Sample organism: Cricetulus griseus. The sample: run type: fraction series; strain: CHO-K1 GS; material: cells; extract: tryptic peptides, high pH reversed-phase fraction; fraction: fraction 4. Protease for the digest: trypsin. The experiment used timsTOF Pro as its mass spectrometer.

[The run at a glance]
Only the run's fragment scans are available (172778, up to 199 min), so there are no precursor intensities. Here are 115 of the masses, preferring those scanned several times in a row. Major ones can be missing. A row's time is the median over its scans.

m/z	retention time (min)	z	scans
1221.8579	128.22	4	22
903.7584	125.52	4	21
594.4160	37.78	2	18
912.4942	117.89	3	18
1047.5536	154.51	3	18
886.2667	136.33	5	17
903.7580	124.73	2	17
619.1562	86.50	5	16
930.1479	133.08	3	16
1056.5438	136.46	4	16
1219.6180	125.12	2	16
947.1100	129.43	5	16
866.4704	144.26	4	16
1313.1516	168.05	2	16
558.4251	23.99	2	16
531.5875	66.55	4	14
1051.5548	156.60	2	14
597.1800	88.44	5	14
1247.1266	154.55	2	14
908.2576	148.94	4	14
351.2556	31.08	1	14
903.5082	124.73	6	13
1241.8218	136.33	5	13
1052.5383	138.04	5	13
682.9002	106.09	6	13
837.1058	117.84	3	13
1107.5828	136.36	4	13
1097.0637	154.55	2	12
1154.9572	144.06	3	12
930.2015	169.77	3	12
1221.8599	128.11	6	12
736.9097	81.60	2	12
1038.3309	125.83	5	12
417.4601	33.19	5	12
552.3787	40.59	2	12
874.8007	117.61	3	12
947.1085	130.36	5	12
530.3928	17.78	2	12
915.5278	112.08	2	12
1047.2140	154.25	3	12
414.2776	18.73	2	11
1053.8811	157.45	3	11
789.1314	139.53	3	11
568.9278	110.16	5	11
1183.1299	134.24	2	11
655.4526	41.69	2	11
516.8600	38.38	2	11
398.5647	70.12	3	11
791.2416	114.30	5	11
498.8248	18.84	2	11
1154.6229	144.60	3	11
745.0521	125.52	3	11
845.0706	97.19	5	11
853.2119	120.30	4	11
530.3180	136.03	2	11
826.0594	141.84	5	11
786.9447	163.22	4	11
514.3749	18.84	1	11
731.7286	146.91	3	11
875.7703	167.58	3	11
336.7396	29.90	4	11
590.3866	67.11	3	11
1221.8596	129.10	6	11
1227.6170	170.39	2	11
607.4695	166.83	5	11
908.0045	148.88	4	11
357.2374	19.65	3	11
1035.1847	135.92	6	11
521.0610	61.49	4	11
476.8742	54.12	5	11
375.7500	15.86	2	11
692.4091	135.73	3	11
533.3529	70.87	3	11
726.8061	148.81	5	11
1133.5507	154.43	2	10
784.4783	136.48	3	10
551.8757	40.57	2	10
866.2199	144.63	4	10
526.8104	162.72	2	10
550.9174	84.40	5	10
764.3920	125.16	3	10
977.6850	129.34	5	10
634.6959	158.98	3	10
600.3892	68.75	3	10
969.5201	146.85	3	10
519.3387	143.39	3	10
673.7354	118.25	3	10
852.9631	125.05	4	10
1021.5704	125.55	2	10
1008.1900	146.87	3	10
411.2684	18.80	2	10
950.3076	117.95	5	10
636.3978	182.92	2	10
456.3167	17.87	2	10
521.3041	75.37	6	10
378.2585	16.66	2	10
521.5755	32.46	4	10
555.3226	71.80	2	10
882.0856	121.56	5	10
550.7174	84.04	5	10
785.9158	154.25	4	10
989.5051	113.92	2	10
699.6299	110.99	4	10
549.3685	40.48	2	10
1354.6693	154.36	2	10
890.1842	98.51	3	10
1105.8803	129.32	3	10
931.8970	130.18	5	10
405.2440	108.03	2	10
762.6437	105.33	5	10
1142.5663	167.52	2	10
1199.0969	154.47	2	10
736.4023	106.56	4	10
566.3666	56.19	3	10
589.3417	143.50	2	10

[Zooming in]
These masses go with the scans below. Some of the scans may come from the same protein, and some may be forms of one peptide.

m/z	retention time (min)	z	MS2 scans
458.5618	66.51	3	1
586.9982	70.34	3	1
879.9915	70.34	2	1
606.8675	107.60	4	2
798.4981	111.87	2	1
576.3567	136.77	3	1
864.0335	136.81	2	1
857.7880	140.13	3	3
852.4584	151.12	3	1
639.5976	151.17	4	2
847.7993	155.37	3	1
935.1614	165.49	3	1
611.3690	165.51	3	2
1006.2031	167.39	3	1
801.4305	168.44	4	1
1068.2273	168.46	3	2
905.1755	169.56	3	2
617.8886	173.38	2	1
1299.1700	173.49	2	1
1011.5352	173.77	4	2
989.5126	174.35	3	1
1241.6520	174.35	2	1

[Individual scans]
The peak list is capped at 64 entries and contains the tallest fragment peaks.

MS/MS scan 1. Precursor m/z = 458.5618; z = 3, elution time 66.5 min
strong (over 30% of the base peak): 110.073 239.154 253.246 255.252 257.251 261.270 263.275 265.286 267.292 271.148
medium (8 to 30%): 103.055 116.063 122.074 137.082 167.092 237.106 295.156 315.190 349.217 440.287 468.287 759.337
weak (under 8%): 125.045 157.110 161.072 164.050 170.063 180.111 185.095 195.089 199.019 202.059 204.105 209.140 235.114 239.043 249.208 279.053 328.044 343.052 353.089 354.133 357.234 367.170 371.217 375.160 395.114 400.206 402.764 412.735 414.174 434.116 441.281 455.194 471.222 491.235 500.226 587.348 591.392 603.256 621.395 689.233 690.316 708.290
Peak labels: -
Best candidate: unknown

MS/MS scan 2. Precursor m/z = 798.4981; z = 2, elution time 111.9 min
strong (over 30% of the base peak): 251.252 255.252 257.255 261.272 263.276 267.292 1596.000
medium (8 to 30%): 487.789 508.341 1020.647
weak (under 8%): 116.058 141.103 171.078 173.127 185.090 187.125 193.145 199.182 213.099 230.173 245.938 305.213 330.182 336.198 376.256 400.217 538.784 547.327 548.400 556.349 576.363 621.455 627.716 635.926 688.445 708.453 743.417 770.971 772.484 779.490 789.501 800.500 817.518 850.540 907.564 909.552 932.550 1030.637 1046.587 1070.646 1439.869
Peak labels:
ion	m/z
b(1)	376.256
y(2)	508.341
y(4)	708.453
y(5)	779.490
precursor-H2O²⁺	789.501
b(6)	817.518
y(6)	850.540
y(7)	907.564
y(8)	1020.647
b(9)-H2O	1070.646
Best candidate: (tmtpro)-ASILGAASIGK(tmtpro)
Probability: 90%

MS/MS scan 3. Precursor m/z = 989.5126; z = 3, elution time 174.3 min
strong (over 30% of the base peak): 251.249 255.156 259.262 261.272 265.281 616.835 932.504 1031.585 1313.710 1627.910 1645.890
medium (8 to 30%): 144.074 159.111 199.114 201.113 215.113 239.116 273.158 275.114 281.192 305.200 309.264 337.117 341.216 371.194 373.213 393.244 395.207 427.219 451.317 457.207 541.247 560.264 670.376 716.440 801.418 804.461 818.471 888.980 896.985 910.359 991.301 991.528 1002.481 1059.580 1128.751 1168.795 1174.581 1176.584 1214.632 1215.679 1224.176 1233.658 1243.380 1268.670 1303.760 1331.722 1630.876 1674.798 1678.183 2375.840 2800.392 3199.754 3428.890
Peak labels:
ion	m/z
y(3)-NH3	371.194
b(4)	818.471
b(5)	932.504
b(6)	1031.585
y(11)	1174.581
b(8)-H2O	1214.632
b(9)-H2O	1313.710
b(9)	1331.722
b(12)	1645.890
Best candidate: (tmtpro)-IWDVNVNSVVNTFPMGSSVLDQQL
Probability: 90%

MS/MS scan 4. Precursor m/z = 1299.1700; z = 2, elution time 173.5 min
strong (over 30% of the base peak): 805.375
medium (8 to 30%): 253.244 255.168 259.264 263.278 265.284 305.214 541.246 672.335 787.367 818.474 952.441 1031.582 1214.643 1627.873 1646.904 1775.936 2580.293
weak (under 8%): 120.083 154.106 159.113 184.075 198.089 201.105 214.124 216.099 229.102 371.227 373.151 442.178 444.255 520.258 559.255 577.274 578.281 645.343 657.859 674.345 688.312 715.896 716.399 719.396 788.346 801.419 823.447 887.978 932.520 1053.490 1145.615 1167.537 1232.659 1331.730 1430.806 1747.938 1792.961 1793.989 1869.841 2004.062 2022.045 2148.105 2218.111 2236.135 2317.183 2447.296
Relative to scan 3, the neutral mass is about 369.19 Da lighter. Recurring here: scan 3's b(4), b(5), b(6) and b(9). Shifted by that mass: scan 3's y(11) to 805.375 (y(8) here).
Peak labels:
ion	m/z
immonium F	120.083
int. NT-H2O	198.089
int. PM-CO	201.105
int. NT	216.099
int. PM	229.102
cleaved tag	305.214
int. PMGS	373.151
y(5)	520.258
int. PMGSSV	559.255
y(6)	577.274
b(3)	719.396
y(8)-H2O	787.367
y(8)	805.375
b(4)	818.474
b(5)	932.520
y(9)	952.441
b(6)	1031.582
y(10)	1053.490
b(7)	1145.615
y(11)	1167.537
b(8)-H2O	1214.643
b(8)	1232.659
b(9)	1331.730
b(10)	1430.806
b(12)-H2O	1627.873
b(13)-NH3	1775.936
b(13)	1792.961
b(17)-NH3	2148.105
b(20)-NH3	2447.296
Best candidate: (tmtpro)-IWDVNVNSVVNTFPMGSSVLD
Probability: 99%

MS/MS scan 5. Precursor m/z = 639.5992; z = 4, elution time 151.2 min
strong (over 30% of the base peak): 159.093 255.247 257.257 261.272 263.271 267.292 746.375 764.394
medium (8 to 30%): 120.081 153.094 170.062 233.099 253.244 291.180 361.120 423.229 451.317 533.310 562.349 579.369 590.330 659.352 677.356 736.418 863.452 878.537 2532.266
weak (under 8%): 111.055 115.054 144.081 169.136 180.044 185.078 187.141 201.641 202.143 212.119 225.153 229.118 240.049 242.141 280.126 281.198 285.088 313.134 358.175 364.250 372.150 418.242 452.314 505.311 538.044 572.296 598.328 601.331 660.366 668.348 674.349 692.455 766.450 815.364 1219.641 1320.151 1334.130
Peak labels:
ion	m/z
immonium W	159.093
int. DQQ	372.150
y(1)	451.317
a(2)	505.311
b(2)	533.310
y(2)-NH3	562.349
y(2)	579.369
b(3)	590.330
b(4)-H2O	659.352
y(8)-NH3²⁺	660.366
b(4)	677.356
b(5)-H2O	746.375
b(5)	764.394
b(6)	863.452
y(4)	878.537
b(9)	1219.641
Best candidate: (tmtpro)-PMGSSVLDQQLGC(cam)LWQK(tmtpro)
Probability: 98%

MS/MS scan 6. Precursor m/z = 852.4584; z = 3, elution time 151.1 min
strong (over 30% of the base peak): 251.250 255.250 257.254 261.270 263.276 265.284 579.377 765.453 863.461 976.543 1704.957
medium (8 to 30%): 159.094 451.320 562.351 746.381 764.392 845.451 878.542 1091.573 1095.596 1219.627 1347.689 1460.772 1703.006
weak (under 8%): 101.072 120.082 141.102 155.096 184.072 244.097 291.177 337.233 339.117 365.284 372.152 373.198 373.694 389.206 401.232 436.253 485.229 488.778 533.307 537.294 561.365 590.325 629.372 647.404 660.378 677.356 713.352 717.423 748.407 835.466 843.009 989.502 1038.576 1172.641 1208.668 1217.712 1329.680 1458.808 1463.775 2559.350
The same neutral mass as scan 5, in a different charge state and at about the same time. The peaks in common include that scan's b(3), b(4), b(5), b(6), b(9), y(1), y(2) and y(4).
Peak labels:
ion	m/z
immonium Q	101.072
immonium W	159.094
int. DQQ	372.152
y(1)	451.320
b(2)	533.307
y(2)-H2O	561.365
y(2)-NH3	562.351
y(2)	579.377
b(3)	590.325
b(4)	677.356
b(5)-H2O	746.381
b(5)	764.392
y(3)	765.453
a(6)	835.466
b(6)-H2O	845.451
b(6)	863.461
y(4)	878.542
b(7)	976.543
y(5)	1038.576
b(8)	1091.573
y(6)	1095.596
y(7)	1208.668
b(9)	1219.627
b(10)-H2O	1329.680
b(10)	1347.689
b(11)	1460.772
Best candidate: (tmtpro)-PMGSSVLDQQLGC(cam)LWQK(tmtpro)
Probability: 99%

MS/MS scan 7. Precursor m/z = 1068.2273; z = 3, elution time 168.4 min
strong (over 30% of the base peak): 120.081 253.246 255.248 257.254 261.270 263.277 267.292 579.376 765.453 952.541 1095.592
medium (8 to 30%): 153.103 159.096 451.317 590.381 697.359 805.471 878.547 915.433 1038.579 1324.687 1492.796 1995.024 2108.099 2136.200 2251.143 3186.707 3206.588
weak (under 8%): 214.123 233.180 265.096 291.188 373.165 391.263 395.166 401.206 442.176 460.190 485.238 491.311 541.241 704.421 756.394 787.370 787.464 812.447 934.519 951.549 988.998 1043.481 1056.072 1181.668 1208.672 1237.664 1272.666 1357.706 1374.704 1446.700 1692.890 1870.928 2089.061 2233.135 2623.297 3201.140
Relative to scan 5, this peptide measures about 647.29 Da heavier. The peaks in common include scan 5's y(1), y(2) and y(4).
Peak labels:
ion	m/z
immonium F	120.081
y(1)	451.317
b(2)	491.311
y(2)	579.376
b(3)	590.381
b(4)	704.421
y(3)	765.453
b(5)-H2O	787.464
b(5)	805.471
y(4)	878.547
b(6)-H2O	934.519
b(6)	952.541
y(5)	1038.579
y(6)	1095.592
y(7)	1208.672
b(9)	1237.664
b(10)	1324.687
b(12)-H2O	1492.796
y(11)	1692.890
b(16)	1995.024
b(17)	2108.099
y(17)-H2O	2233.135
y(17)	2251.143
Best candidate: (tmtpro)-SVVNTFPMGSSVLDQQLGC(cam)LWQK(tmtpro)
Probability: 99%

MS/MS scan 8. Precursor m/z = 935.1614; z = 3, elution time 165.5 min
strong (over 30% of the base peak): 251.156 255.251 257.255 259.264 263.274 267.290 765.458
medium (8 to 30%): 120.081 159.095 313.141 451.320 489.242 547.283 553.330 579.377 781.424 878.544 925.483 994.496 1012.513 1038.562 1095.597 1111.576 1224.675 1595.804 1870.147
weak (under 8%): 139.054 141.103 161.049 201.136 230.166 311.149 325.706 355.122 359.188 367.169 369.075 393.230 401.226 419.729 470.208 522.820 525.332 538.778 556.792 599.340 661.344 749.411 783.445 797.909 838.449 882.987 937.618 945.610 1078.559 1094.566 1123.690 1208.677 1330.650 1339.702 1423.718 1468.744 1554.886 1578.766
Against scan 5, the neutral mass is about 248.09 Da heavier. Shared peaks include scan 5's y(1), y(2) and y(4).
Peak labels:
ion	m/z
immonium F	120.081
y(1)	451.320
a(2)	525.332
b(2)	553.330
y(2)	579.377
y(3)	765.458
b(4)	781.424
b(5)	838.449
y(4)	878.544
b(6)	925.483
b(7)-H2O	994.496
b(7)	1012.513
y(5)	1038.562
y(6)-NH3	1078.559
y(6)	1095.597
b(8)	1111.576
y(7)	1208.677
b(9)	1224.675
b(10)	1339.702
b(12)-NH3	1578.766
b(12)	1595.804
Best candidate: (tmtpro)-TFPMGSSVLDQQLGC(cam)LWQK(tmtpro)
Probability: 99%

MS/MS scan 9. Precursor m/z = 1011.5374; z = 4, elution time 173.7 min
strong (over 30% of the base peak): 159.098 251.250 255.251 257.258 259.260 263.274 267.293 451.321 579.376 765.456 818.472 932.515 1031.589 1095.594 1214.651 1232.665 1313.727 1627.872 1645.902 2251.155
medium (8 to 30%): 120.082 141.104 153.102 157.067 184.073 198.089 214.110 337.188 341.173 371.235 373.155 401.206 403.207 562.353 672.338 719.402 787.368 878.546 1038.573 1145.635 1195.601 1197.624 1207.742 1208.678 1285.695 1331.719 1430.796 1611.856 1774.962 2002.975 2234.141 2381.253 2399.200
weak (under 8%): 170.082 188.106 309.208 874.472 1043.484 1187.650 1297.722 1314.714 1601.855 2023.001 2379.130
Against scan 7, the neutral mass is about 840.46 Da heavier. The peaks in common include that scan's y(1), y(2), y(3), y(4), y(5), y(6), y(7) and y(17). Shifted by that mass: that scan's b(5) to 1645.902 (b(12) here).
Peak labels:
ion	m/z
immonium F	120.082
int. PMGS	373.155
y(1)	451.321
y(2)-NH3	562.353
y(2)	579.376
b(3)	719.402
y(3)	765.456
b(4)	818.472
y(4)	878.546
b(5)	932.515
b(6)	1031.589
y(5)	1038.573
y(6)	1095.594
b(7)	1145.635
y(7)	1208.678
b(8)-H2O	1214.651
b(8)	1232.665
b(9)-H2O	1313.727
b(9)-NH3	1314.714
b(9)	1331.719
b(10)	1430.796
b(12)-H2O	1627.872
b(12)	1645.902
b(13)-H2O	1774.962
b(18)-H2O	2234.141
y(17)	2251.155
Best candidate: (tmtpro)-IWDVNVNSVVNTFPMGSSVLDQQLGC(cam)LWQK(tmtpro)
Probability: 99%

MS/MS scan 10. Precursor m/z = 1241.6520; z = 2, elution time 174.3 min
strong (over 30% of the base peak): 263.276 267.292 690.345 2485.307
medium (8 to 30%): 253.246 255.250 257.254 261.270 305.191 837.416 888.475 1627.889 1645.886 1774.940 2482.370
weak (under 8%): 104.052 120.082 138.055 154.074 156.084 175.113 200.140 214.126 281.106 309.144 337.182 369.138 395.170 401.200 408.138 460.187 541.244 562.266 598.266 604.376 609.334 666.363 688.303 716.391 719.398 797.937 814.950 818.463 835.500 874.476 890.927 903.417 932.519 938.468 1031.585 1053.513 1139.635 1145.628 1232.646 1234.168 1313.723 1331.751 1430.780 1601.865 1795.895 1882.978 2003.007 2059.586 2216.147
Relative to scan 4, the neutral mass is about 115.04 Da lighter. Recurring here: scan 4's b(3), b(4), b(5), b(6), b(7), b(8), b(9) and b(10). Moved by the same mass: that scan's y(8) to 690.345 (y(7) here), y(9) to 837.416 (y(8) here), y(10) to 938.468 (y(9) here).
Peak labels:
ion	m/z
immonium M	104.052
immonium F	120.082
int. PMGSS	460.187
b(2)	604.376
y(7)	690.345
b(3)	719.398
b(4)	818.463
y(8)	837.416
b(5)	932.519
y(9)	938.468
b(6)	1031.585
b(7)	1145.628
b(8)	1232.646
b(9)-H2O	1313.723
b(9)	1331.751
b(10)	1430.780
b(12)-H2O	1627.889
b(12)	1645.886
b(13)-H2O	1774.940
b(15)-H2O	2003.007
Best candidate: (tmtpro)-IWDVNVNSVVNTFPMGSSVL
Probability: 99%

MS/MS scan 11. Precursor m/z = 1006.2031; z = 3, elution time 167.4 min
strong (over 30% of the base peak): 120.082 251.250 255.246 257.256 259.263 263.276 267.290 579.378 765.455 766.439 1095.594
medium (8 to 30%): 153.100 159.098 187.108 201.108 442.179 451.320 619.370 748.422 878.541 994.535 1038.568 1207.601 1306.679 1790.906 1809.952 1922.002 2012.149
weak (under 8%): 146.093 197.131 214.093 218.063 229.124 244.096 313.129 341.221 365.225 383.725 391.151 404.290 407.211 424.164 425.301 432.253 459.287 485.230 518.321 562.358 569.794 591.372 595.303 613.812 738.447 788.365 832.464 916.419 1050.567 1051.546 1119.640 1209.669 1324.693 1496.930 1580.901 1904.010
Compared with scan 7, this peptide measures about 186.07 Da lighter. Recurring here: that scan's y(1), y(2), y(3), y(4), y(5) and y(6). Moved by the same mass: that scan's b(17) to 1922.002 (b(15) here).
Peak labels:
ion	m/z
immonium F	120.082
b(1)	404.290
y(1)	451.320
b(2)	518.321
y(2)-NH3	562.358
y(2)	579.378
a(3)	591.372
b(3)	619.370
a(4)	738.447
b(4)-H2O	748.422
y(3)	765.455
b(4)	766.439
y(4)	878.541
b(6)	994.535
y(5)	1038.568
b(7)	1051.546
y(6)	1095.594
b(9)-H2O	1207.601
b(10)-H2O	1306.679
b(10)	1324.693
b(14)-H2O	1790.906
b(15)-H2O	1904.010
b(15)	1922.002
Best candidate: (tmtpro)-VNTFPMGSSVLDQQLGC(cam)LWQK(tmtpro)
Probability: 99%

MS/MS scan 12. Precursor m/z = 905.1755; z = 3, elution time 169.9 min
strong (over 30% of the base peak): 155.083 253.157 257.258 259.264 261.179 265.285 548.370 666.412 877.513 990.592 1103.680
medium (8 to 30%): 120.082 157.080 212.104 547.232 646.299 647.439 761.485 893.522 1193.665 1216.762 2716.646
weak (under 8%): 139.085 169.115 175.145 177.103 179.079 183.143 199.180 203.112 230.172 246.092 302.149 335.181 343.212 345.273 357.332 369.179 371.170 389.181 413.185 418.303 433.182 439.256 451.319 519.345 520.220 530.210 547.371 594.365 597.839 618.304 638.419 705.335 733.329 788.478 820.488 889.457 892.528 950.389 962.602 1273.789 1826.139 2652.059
Peak labels:
ion	m/z
immonium F	120.082
int. PG	155.083
int. PGG	212.104
int. MN	246.092
int. FPG	302.149
int. SPGF	389.181
b(1)	418.303
y(1)	451.319
b(2)	519.345
int. PGFMN	547.232
y(2)	548.370
a(3)	638.419
int. PGFMNV	646.299
y(3)	647.439
b(3)	666.412
y(4)	761.485
b(5)	820.488
b(6)	877.513
y(5)	892.528
a(7)	962.602
b(7)	990.592
b(8)	1103.680
y(8)	1193.665
b(9)	1216.762
b(10)	1273.789
Best candidate: (tmtpro)-LTFPGGLLIGC(cam)SPGFMNVPK(tmtpro)
Probability: 99%

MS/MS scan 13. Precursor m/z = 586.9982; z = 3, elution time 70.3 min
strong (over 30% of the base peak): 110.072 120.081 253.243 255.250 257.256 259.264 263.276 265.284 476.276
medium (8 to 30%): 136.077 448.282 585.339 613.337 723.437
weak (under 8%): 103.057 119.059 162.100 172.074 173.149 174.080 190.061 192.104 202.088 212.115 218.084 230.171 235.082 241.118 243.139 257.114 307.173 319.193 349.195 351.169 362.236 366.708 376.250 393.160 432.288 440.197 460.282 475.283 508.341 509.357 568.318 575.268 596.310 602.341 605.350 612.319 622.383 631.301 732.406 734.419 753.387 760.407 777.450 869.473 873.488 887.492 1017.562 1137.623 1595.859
Peak labels:
ion	m/z
immonium H	110.072
immonium F	120.081
immonium Y	136.077
b(3)²⁺	307.173
b(1)	362.236
a(2)	448.282
b(2)	476.276
y(2)	508.341
a(3)	585.339
b(3)-NH3	596.310
y(3)-NH3	605.350
b(3)	613.337
y(3)	622.383
y(4)	723.437
a(4)	732.406
b(4)	760.407
y(5)-NH3	869.473
b(5)	873.488
Best candidate: (tmtpro)-GNHFLYTNGK(tmtpro)
Probability: 99%

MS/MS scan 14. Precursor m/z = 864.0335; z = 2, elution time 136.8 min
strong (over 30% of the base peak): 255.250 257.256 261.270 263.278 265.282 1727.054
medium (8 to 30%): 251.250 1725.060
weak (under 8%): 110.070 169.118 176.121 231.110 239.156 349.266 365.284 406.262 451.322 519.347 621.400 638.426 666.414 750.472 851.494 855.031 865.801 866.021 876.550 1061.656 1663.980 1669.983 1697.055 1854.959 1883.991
Peak labels:
ion	m/z
b(1)	406.262
y(1)	451.322
b(2)	519.347
a(3)	638.426
b(3)	666.414
y(4)	750.472
precursor-H2O²⁺	855.031
b(5)	876.550
y(7)	1061.656
precursor	1727.054
Best candidate: (tmtpro)-TLFPLTEAVK(tmtpro)
Probability: 90%

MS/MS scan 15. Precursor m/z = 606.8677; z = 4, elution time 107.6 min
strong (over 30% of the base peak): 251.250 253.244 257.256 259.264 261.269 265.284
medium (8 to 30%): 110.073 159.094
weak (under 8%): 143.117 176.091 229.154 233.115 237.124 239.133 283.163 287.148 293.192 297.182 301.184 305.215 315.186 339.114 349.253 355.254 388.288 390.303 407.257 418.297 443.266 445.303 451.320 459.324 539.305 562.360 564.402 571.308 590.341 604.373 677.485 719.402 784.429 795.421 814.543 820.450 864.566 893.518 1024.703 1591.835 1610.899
Peak labels:
ion	m/z
immonium H	110.073
cleaved tag	305.215
a(1)	390.303
b(1)	418.297
y(1)	451.320
y(2)	564.402
b(2)	604.373
y(3)	677.485
b(3)	719.402
y(4)	814.543
b(4)	820.450
b(8)	1610.899
Best candidate: (tmtpro)-IWDTTQK(tmtpro)EHLLK(tmtpro)
Probability: 90%

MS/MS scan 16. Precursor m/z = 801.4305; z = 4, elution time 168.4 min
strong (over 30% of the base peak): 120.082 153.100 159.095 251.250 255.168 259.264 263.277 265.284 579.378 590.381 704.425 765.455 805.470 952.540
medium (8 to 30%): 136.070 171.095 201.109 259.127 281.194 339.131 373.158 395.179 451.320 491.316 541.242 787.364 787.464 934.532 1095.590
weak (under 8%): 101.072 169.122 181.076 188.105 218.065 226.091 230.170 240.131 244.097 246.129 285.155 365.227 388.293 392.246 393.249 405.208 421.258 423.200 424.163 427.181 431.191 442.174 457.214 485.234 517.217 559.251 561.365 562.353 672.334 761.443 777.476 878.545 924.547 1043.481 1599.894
Same neutral mass as scan 7, in a different charge state and at about the same time. The peaks in common include scan 7's b(4), b(5), b(6), y(1), y(2), y(3), y(4) and y(6).
Peak labels:
ion	m/z
immonium Q	101.072
immonium F	120.082
b(1)	392.246
y(1)	451.320
int. LDQQ	485.234
b(2)	491.316
int. PMGSSV	559.251
y(2)-H2O	561.365
y(2)-NH3	562.353
y(2)	579.378
b(3)	590.381
b(4)	704.425
y(3)	765.455
a(5)	777.476
b(5)-H2O	787.464
b(5)	805.470
y(4)	878.545
a(6)	924.547
b(6)-H2O	934.532
b(6)	952.540
y(6)	1095.590
Best candidate: (tmtpro)-SVVNTFPMGSSVLDQQLGC(cam)LWQK(tmtpro)
Probability: 99%

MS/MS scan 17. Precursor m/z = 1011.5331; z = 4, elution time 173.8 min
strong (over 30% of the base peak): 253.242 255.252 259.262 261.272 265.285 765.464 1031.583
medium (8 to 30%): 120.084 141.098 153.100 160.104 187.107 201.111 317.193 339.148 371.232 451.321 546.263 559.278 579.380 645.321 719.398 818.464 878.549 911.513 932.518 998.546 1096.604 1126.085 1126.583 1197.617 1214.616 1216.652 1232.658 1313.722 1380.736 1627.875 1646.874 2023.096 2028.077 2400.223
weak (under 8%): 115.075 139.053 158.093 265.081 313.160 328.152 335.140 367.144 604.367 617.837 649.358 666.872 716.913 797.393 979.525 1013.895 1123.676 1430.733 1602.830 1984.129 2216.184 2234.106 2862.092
The same precursor as scan 9 and at about the same time. Recurring here: that scan's b(4), b(5), b(6), b(8), y(1), y(2), y(3) and y(4).
Peak labels:
ion	m/z
y(1)	451.321
y(2)	579.380
b(2)	604.367
b(3)	719.398
y(3)	765.464
b(4)	818.464
y(4)	878.549
b(5)	932.518
b(6)	1031.583
y(17)²⁺	1126.085
y(17)²⁺ 13C	1126.583
b(8)	1232.658
b(9)-H2O	1313.722
b(12)-H2O	1627.875
y(15)	2023.096
b(18)-H2O	2234.106
Best candidate: (tmtpro)-IWDVNVNSVVNTFPMGSSVLDQQLGC(cam)LWQK(tmtpro)
Probability: 90%

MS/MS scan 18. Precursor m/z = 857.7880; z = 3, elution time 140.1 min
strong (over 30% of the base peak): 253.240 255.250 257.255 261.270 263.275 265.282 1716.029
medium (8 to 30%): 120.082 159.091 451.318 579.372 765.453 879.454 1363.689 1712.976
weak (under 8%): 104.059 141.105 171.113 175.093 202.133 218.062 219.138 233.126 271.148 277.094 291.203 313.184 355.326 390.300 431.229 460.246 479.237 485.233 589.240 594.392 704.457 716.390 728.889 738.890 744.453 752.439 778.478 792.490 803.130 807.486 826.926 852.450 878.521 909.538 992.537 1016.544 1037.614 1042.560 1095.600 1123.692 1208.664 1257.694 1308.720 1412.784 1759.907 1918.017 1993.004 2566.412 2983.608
Compared with scan 6, this peptide measures about 15.99 Da heavier. Recurring here: scan 6's y(1), y(2), y(3), y(6) and y(7). Moved by the same mass: scan 6's b(6) to 879.454, b(7) to 992.537, b(10) to 1363.689.
Peak labels:
ion	m/z
immonium W	159.091
y(1)	451.318
y(2)	579.372
b(5)-CH4SO	716.390
y(3)	765.453
b(6)	879.454
b(7)	992.537
y(6)	1095.600
y(7)	1208.664
b(10)	1363.689
b(15)	1993.004
Best candidate: (tmtpro)-PM(ox)GSSVLDQQLGC(cam)LWQK(tmtpro)
Probability: 85%

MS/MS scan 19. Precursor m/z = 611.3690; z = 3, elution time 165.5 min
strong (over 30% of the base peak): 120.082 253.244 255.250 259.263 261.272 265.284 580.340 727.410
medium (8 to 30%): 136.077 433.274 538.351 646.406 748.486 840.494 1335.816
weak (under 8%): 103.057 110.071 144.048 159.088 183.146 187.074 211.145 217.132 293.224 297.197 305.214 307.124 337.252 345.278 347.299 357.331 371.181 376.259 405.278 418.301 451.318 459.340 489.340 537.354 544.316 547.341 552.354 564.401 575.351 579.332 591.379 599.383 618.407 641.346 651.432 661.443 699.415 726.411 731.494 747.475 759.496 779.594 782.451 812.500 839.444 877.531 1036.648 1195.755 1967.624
Peak labels:
ion	m/z
immonium F	120.082
cleaved tag	305.214
a(1)	405.278
b(1)	433.274
y(1)	451.318
y(2)	538.351
a(2)	552.354
b(2)	580.340
y(3)	651.432
a(3)	699.415
b(3)	727.410
y(4)	748.486
a(4)	812.500
b(4)	840.494
Best candidate: (tmtpro)-QFFLPFPISK(tmtpro)
Probability: 99%

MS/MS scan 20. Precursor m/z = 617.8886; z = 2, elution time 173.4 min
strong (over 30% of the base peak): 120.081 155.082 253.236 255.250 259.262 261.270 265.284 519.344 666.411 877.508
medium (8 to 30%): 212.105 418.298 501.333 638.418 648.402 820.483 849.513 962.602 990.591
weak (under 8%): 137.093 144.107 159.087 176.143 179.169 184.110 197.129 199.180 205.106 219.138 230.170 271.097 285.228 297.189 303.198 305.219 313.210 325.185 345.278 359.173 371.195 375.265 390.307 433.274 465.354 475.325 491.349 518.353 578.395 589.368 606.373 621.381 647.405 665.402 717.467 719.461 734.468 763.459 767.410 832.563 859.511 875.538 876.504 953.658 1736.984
Relative to scan 12, the neutral mass is about 1478.74 Da lighter. The peaks in common include that scan's b(1), b(2), b(3), b(5), b(6) and b(7).
Peak labels:
ion	m/z
immonium F	120.081
int. PGGL	325.185
int. FPGG	359.173
a(1)	390.307
b(1)	418.298
a(2)	491.349
b(2)-H2O	501.333
b(2)	519.344
a(3)	638.418
b(3)-H2O	648.402
b(3)	666.411
b(4)	763.459
b(5)	820.483
a(6)	849.513
b(6)	877.508
a(7)	962.602
b(7)	990.591
Best candidate: (tmtpro)-LTFPGGLLI
Probability: 99%

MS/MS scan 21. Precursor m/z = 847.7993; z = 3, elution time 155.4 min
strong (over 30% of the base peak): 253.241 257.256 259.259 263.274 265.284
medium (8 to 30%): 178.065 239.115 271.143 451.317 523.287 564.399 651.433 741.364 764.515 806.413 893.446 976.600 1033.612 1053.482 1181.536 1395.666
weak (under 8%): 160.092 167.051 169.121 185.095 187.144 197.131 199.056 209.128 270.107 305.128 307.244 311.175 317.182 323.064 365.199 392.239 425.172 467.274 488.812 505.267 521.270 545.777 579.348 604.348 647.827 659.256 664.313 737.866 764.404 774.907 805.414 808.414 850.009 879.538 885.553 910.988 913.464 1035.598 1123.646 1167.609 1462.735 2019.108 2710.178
Peak labels:
ion	m/z
int. GPD	270.107
b(1)	392.239
y(1)	451.317
y(6)²⁺	488.812
b(2)-H2O	505.267
b(2)	523.287
y(2)	564.399
y(3)	651.433
int. PWSC(cam)Q	659.256
y(4)	764.515
b(4)	806.413
y(5)	879.538
b(5)	893.446
y(6)	976.600
y(7)	1033.612
b(6)	1053.482
b(7)	1181.536
b(9)	1395.666
y(15)	2019.108
Best candidate: (tmtpro)-SMPWSC(cam)QLTIGPDLSIK(tmtpro)
Probability: 99%

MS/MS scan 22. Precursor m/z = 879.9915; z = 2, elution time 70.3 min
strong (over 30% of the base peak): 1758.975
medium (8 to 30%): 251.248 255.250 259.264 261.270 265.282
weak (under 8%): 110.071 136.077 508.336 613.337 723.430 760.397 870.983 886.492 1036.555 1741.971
Same neutral mass as scan 13, in a different charge state and at about the same time. Recurring here: scan 13's b(3), b(4), y(2) and y(4).
Peak labels:
ion	m/z
immonium H	110.071
immonium Y	136.077
y(2)	508.336
b(3)	613.337
y(4)	723.430
b(4)	760.397
precursor-H2O²⁺	870.983
y(5)	886.492
b(6)	1036.555
precursor	1758.975
Best candidate: (tmtpro)-GNHFLYTNGK(tmtpro)
Probability: 90%

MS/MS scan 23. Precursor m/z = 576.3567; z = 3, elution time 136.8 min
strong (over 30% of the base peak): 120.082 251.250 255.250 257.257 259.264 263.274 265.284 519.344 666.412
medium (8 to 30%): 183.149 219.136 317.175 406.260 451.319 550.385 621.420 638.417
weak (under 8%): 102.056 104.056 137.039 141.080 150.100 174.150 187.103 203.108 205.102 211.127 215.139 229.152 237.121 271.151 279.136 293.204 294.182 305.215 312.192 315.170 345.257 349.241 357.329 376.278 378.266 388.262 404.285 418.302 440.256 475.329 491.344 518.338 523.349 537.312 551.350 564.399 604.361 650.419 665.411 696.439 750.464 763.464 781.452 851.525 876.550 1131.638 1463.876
The same neutral mass as scan 14, at another charge and at about the same time. The peaks in common include that scan's b(1), b(2), b(3), b(5), y(1) and y(4).
Peak labels:
ion	m/z
immonium E	102.056
immonium F	120.082
int. PLT-H2O	294.182
cleaved tag	305.215
int. PLT	312.192
a(1)	378.266
b(1)	406.260
y(1)	451.319
a(2)	491.344
b(2)	519.344
y(2)	550.385
y(3)	621.420
a(3)	638.417
b(3)	666.412
y(4)	750.464
b(4)	763.464
b(5)	876.550
Best candidate: (tmtpro)-TLFPLTEAVK(tmtpro)
Probability: 99%

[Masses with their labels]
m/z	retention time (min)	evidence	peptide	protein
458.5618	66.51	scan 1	not assigned	-
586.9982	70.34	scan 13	(tmtpro)-GNHFLYTNGK(tmtpro)	Wdr1
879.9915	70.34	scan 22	(tmtpro)-GNHFLYTNGK(tmtpro)	Wdr1
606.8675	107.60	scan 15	(tmtpro)-IWDTTQK(tmtpro)EHLLK(tmtpro)	Wdr1
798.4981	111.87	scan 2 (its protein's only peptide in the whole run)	(tmtpro)-ASILGAASIGK(tmtpro)	DDHD domain containing 1 (A0A8C2LVV3) (rests on one peptide)
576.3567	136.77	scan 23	(tmtpro)-TLFPLTEAVK(tmtpro)	X-ray repair cross-complementing protein 5 (A0A061IJV7)
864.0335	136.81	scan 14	(tmtpro)-TLFPLTEAVK(tmtpro)	X-ray repair cross-complementing protein 5 (A0A061IJV7)
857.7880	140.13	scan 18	(tmtpro)-PM(ox)GSSVLDQQLGC(cam)LWQK(tmtpro)	Wdr1
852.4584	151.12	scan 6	(tmtpro)-PMGSSVLDQQLGC(cam)LWQK(tmtpro)	Wdr1
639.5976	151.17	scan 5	(tmtpro)-PMGSSVLDQQLGC(cam)LWQK(tmtpro)	Wdr1
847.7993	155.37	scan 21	(tmtpro)-SMPWSC(cam)QLTIGPDLSIK(tmtpro)	X-ray repair cross-complementing protein 5 (A0A061IJV7)
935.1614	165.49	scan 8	(tmtpro)-TFPMGSSVLDQQLGC(cam)LWQK(tmtpro)	Wdr1
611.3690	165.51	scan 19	(tmtpro)-QFFLPFPISK(tmtpro)	X-ray repair cross-complementing protein 5 (A0A061IJV7)
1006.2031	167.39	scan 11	(tmtpro)-VNTFPMGSSVLDQQLGC(cam)LWQK(tmtpro)	Wdr1
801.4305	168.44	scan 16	(tmtpro)-SVVNTFPMGSSVLDQQLGC(cam)LWQK(tmtpro)	Wdr1
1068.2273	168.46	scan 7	(tmtpro)-SVVNTFPMGSSVLDQQLGC(cam)LWQK(tmtpro)	Wdr1
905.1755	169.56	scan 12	(tmtpro)-LTFPGGLLIGC(cam)SPGFMNVPK(tmtpro)	Etfdh
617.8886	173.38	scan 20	(tmtpro)-LTFPGGLLI	Etfdh
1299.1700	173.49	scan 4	(tmtpro)-IWDVNVNSVVNTFPMGSSVLD	Wdr1
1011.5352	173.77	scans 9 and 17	(tmtpro)-IWDVNVNSVVNTFPMGSSVLDQQLGC(cam)LWQK(tmtpro)	Wdr1
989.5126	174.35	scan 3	(tmtpro)-IWDVNVNSVVNTFPMGSSVLDQQL	Wdr1
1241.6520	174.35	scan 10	(tmtpro)-IWDVNVNSVVNTFPMGSSVL	Wdr1

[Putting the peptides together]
- Scans 3, 4, 5, 6, 7, 8, 9, 10, 11, 13, 15, 16, 17, 18 and 22: 10 peptides of WD repeat-containing protein 1 (Wdr1, A0A9J7EYX9). These scans cover residues 29-38, 84-95 and 260-289 of its 606 residues.
- Scans 12 and 20: 2 peptides of Electron transfer flavoprotein-ubiquinone oxidoreductase (Etfdh, A0A8C2N3Y3). These scans cover residues 377-396 of its 617 residues.
- Scans 14, 19, 21 and 23: 3 peptides of X-ray repair cross-complementing protein 5 (H671_2g6393, A0A061IJV7). These scans cover residues 162-171, 244-260 and 535-544 of its 794 residues.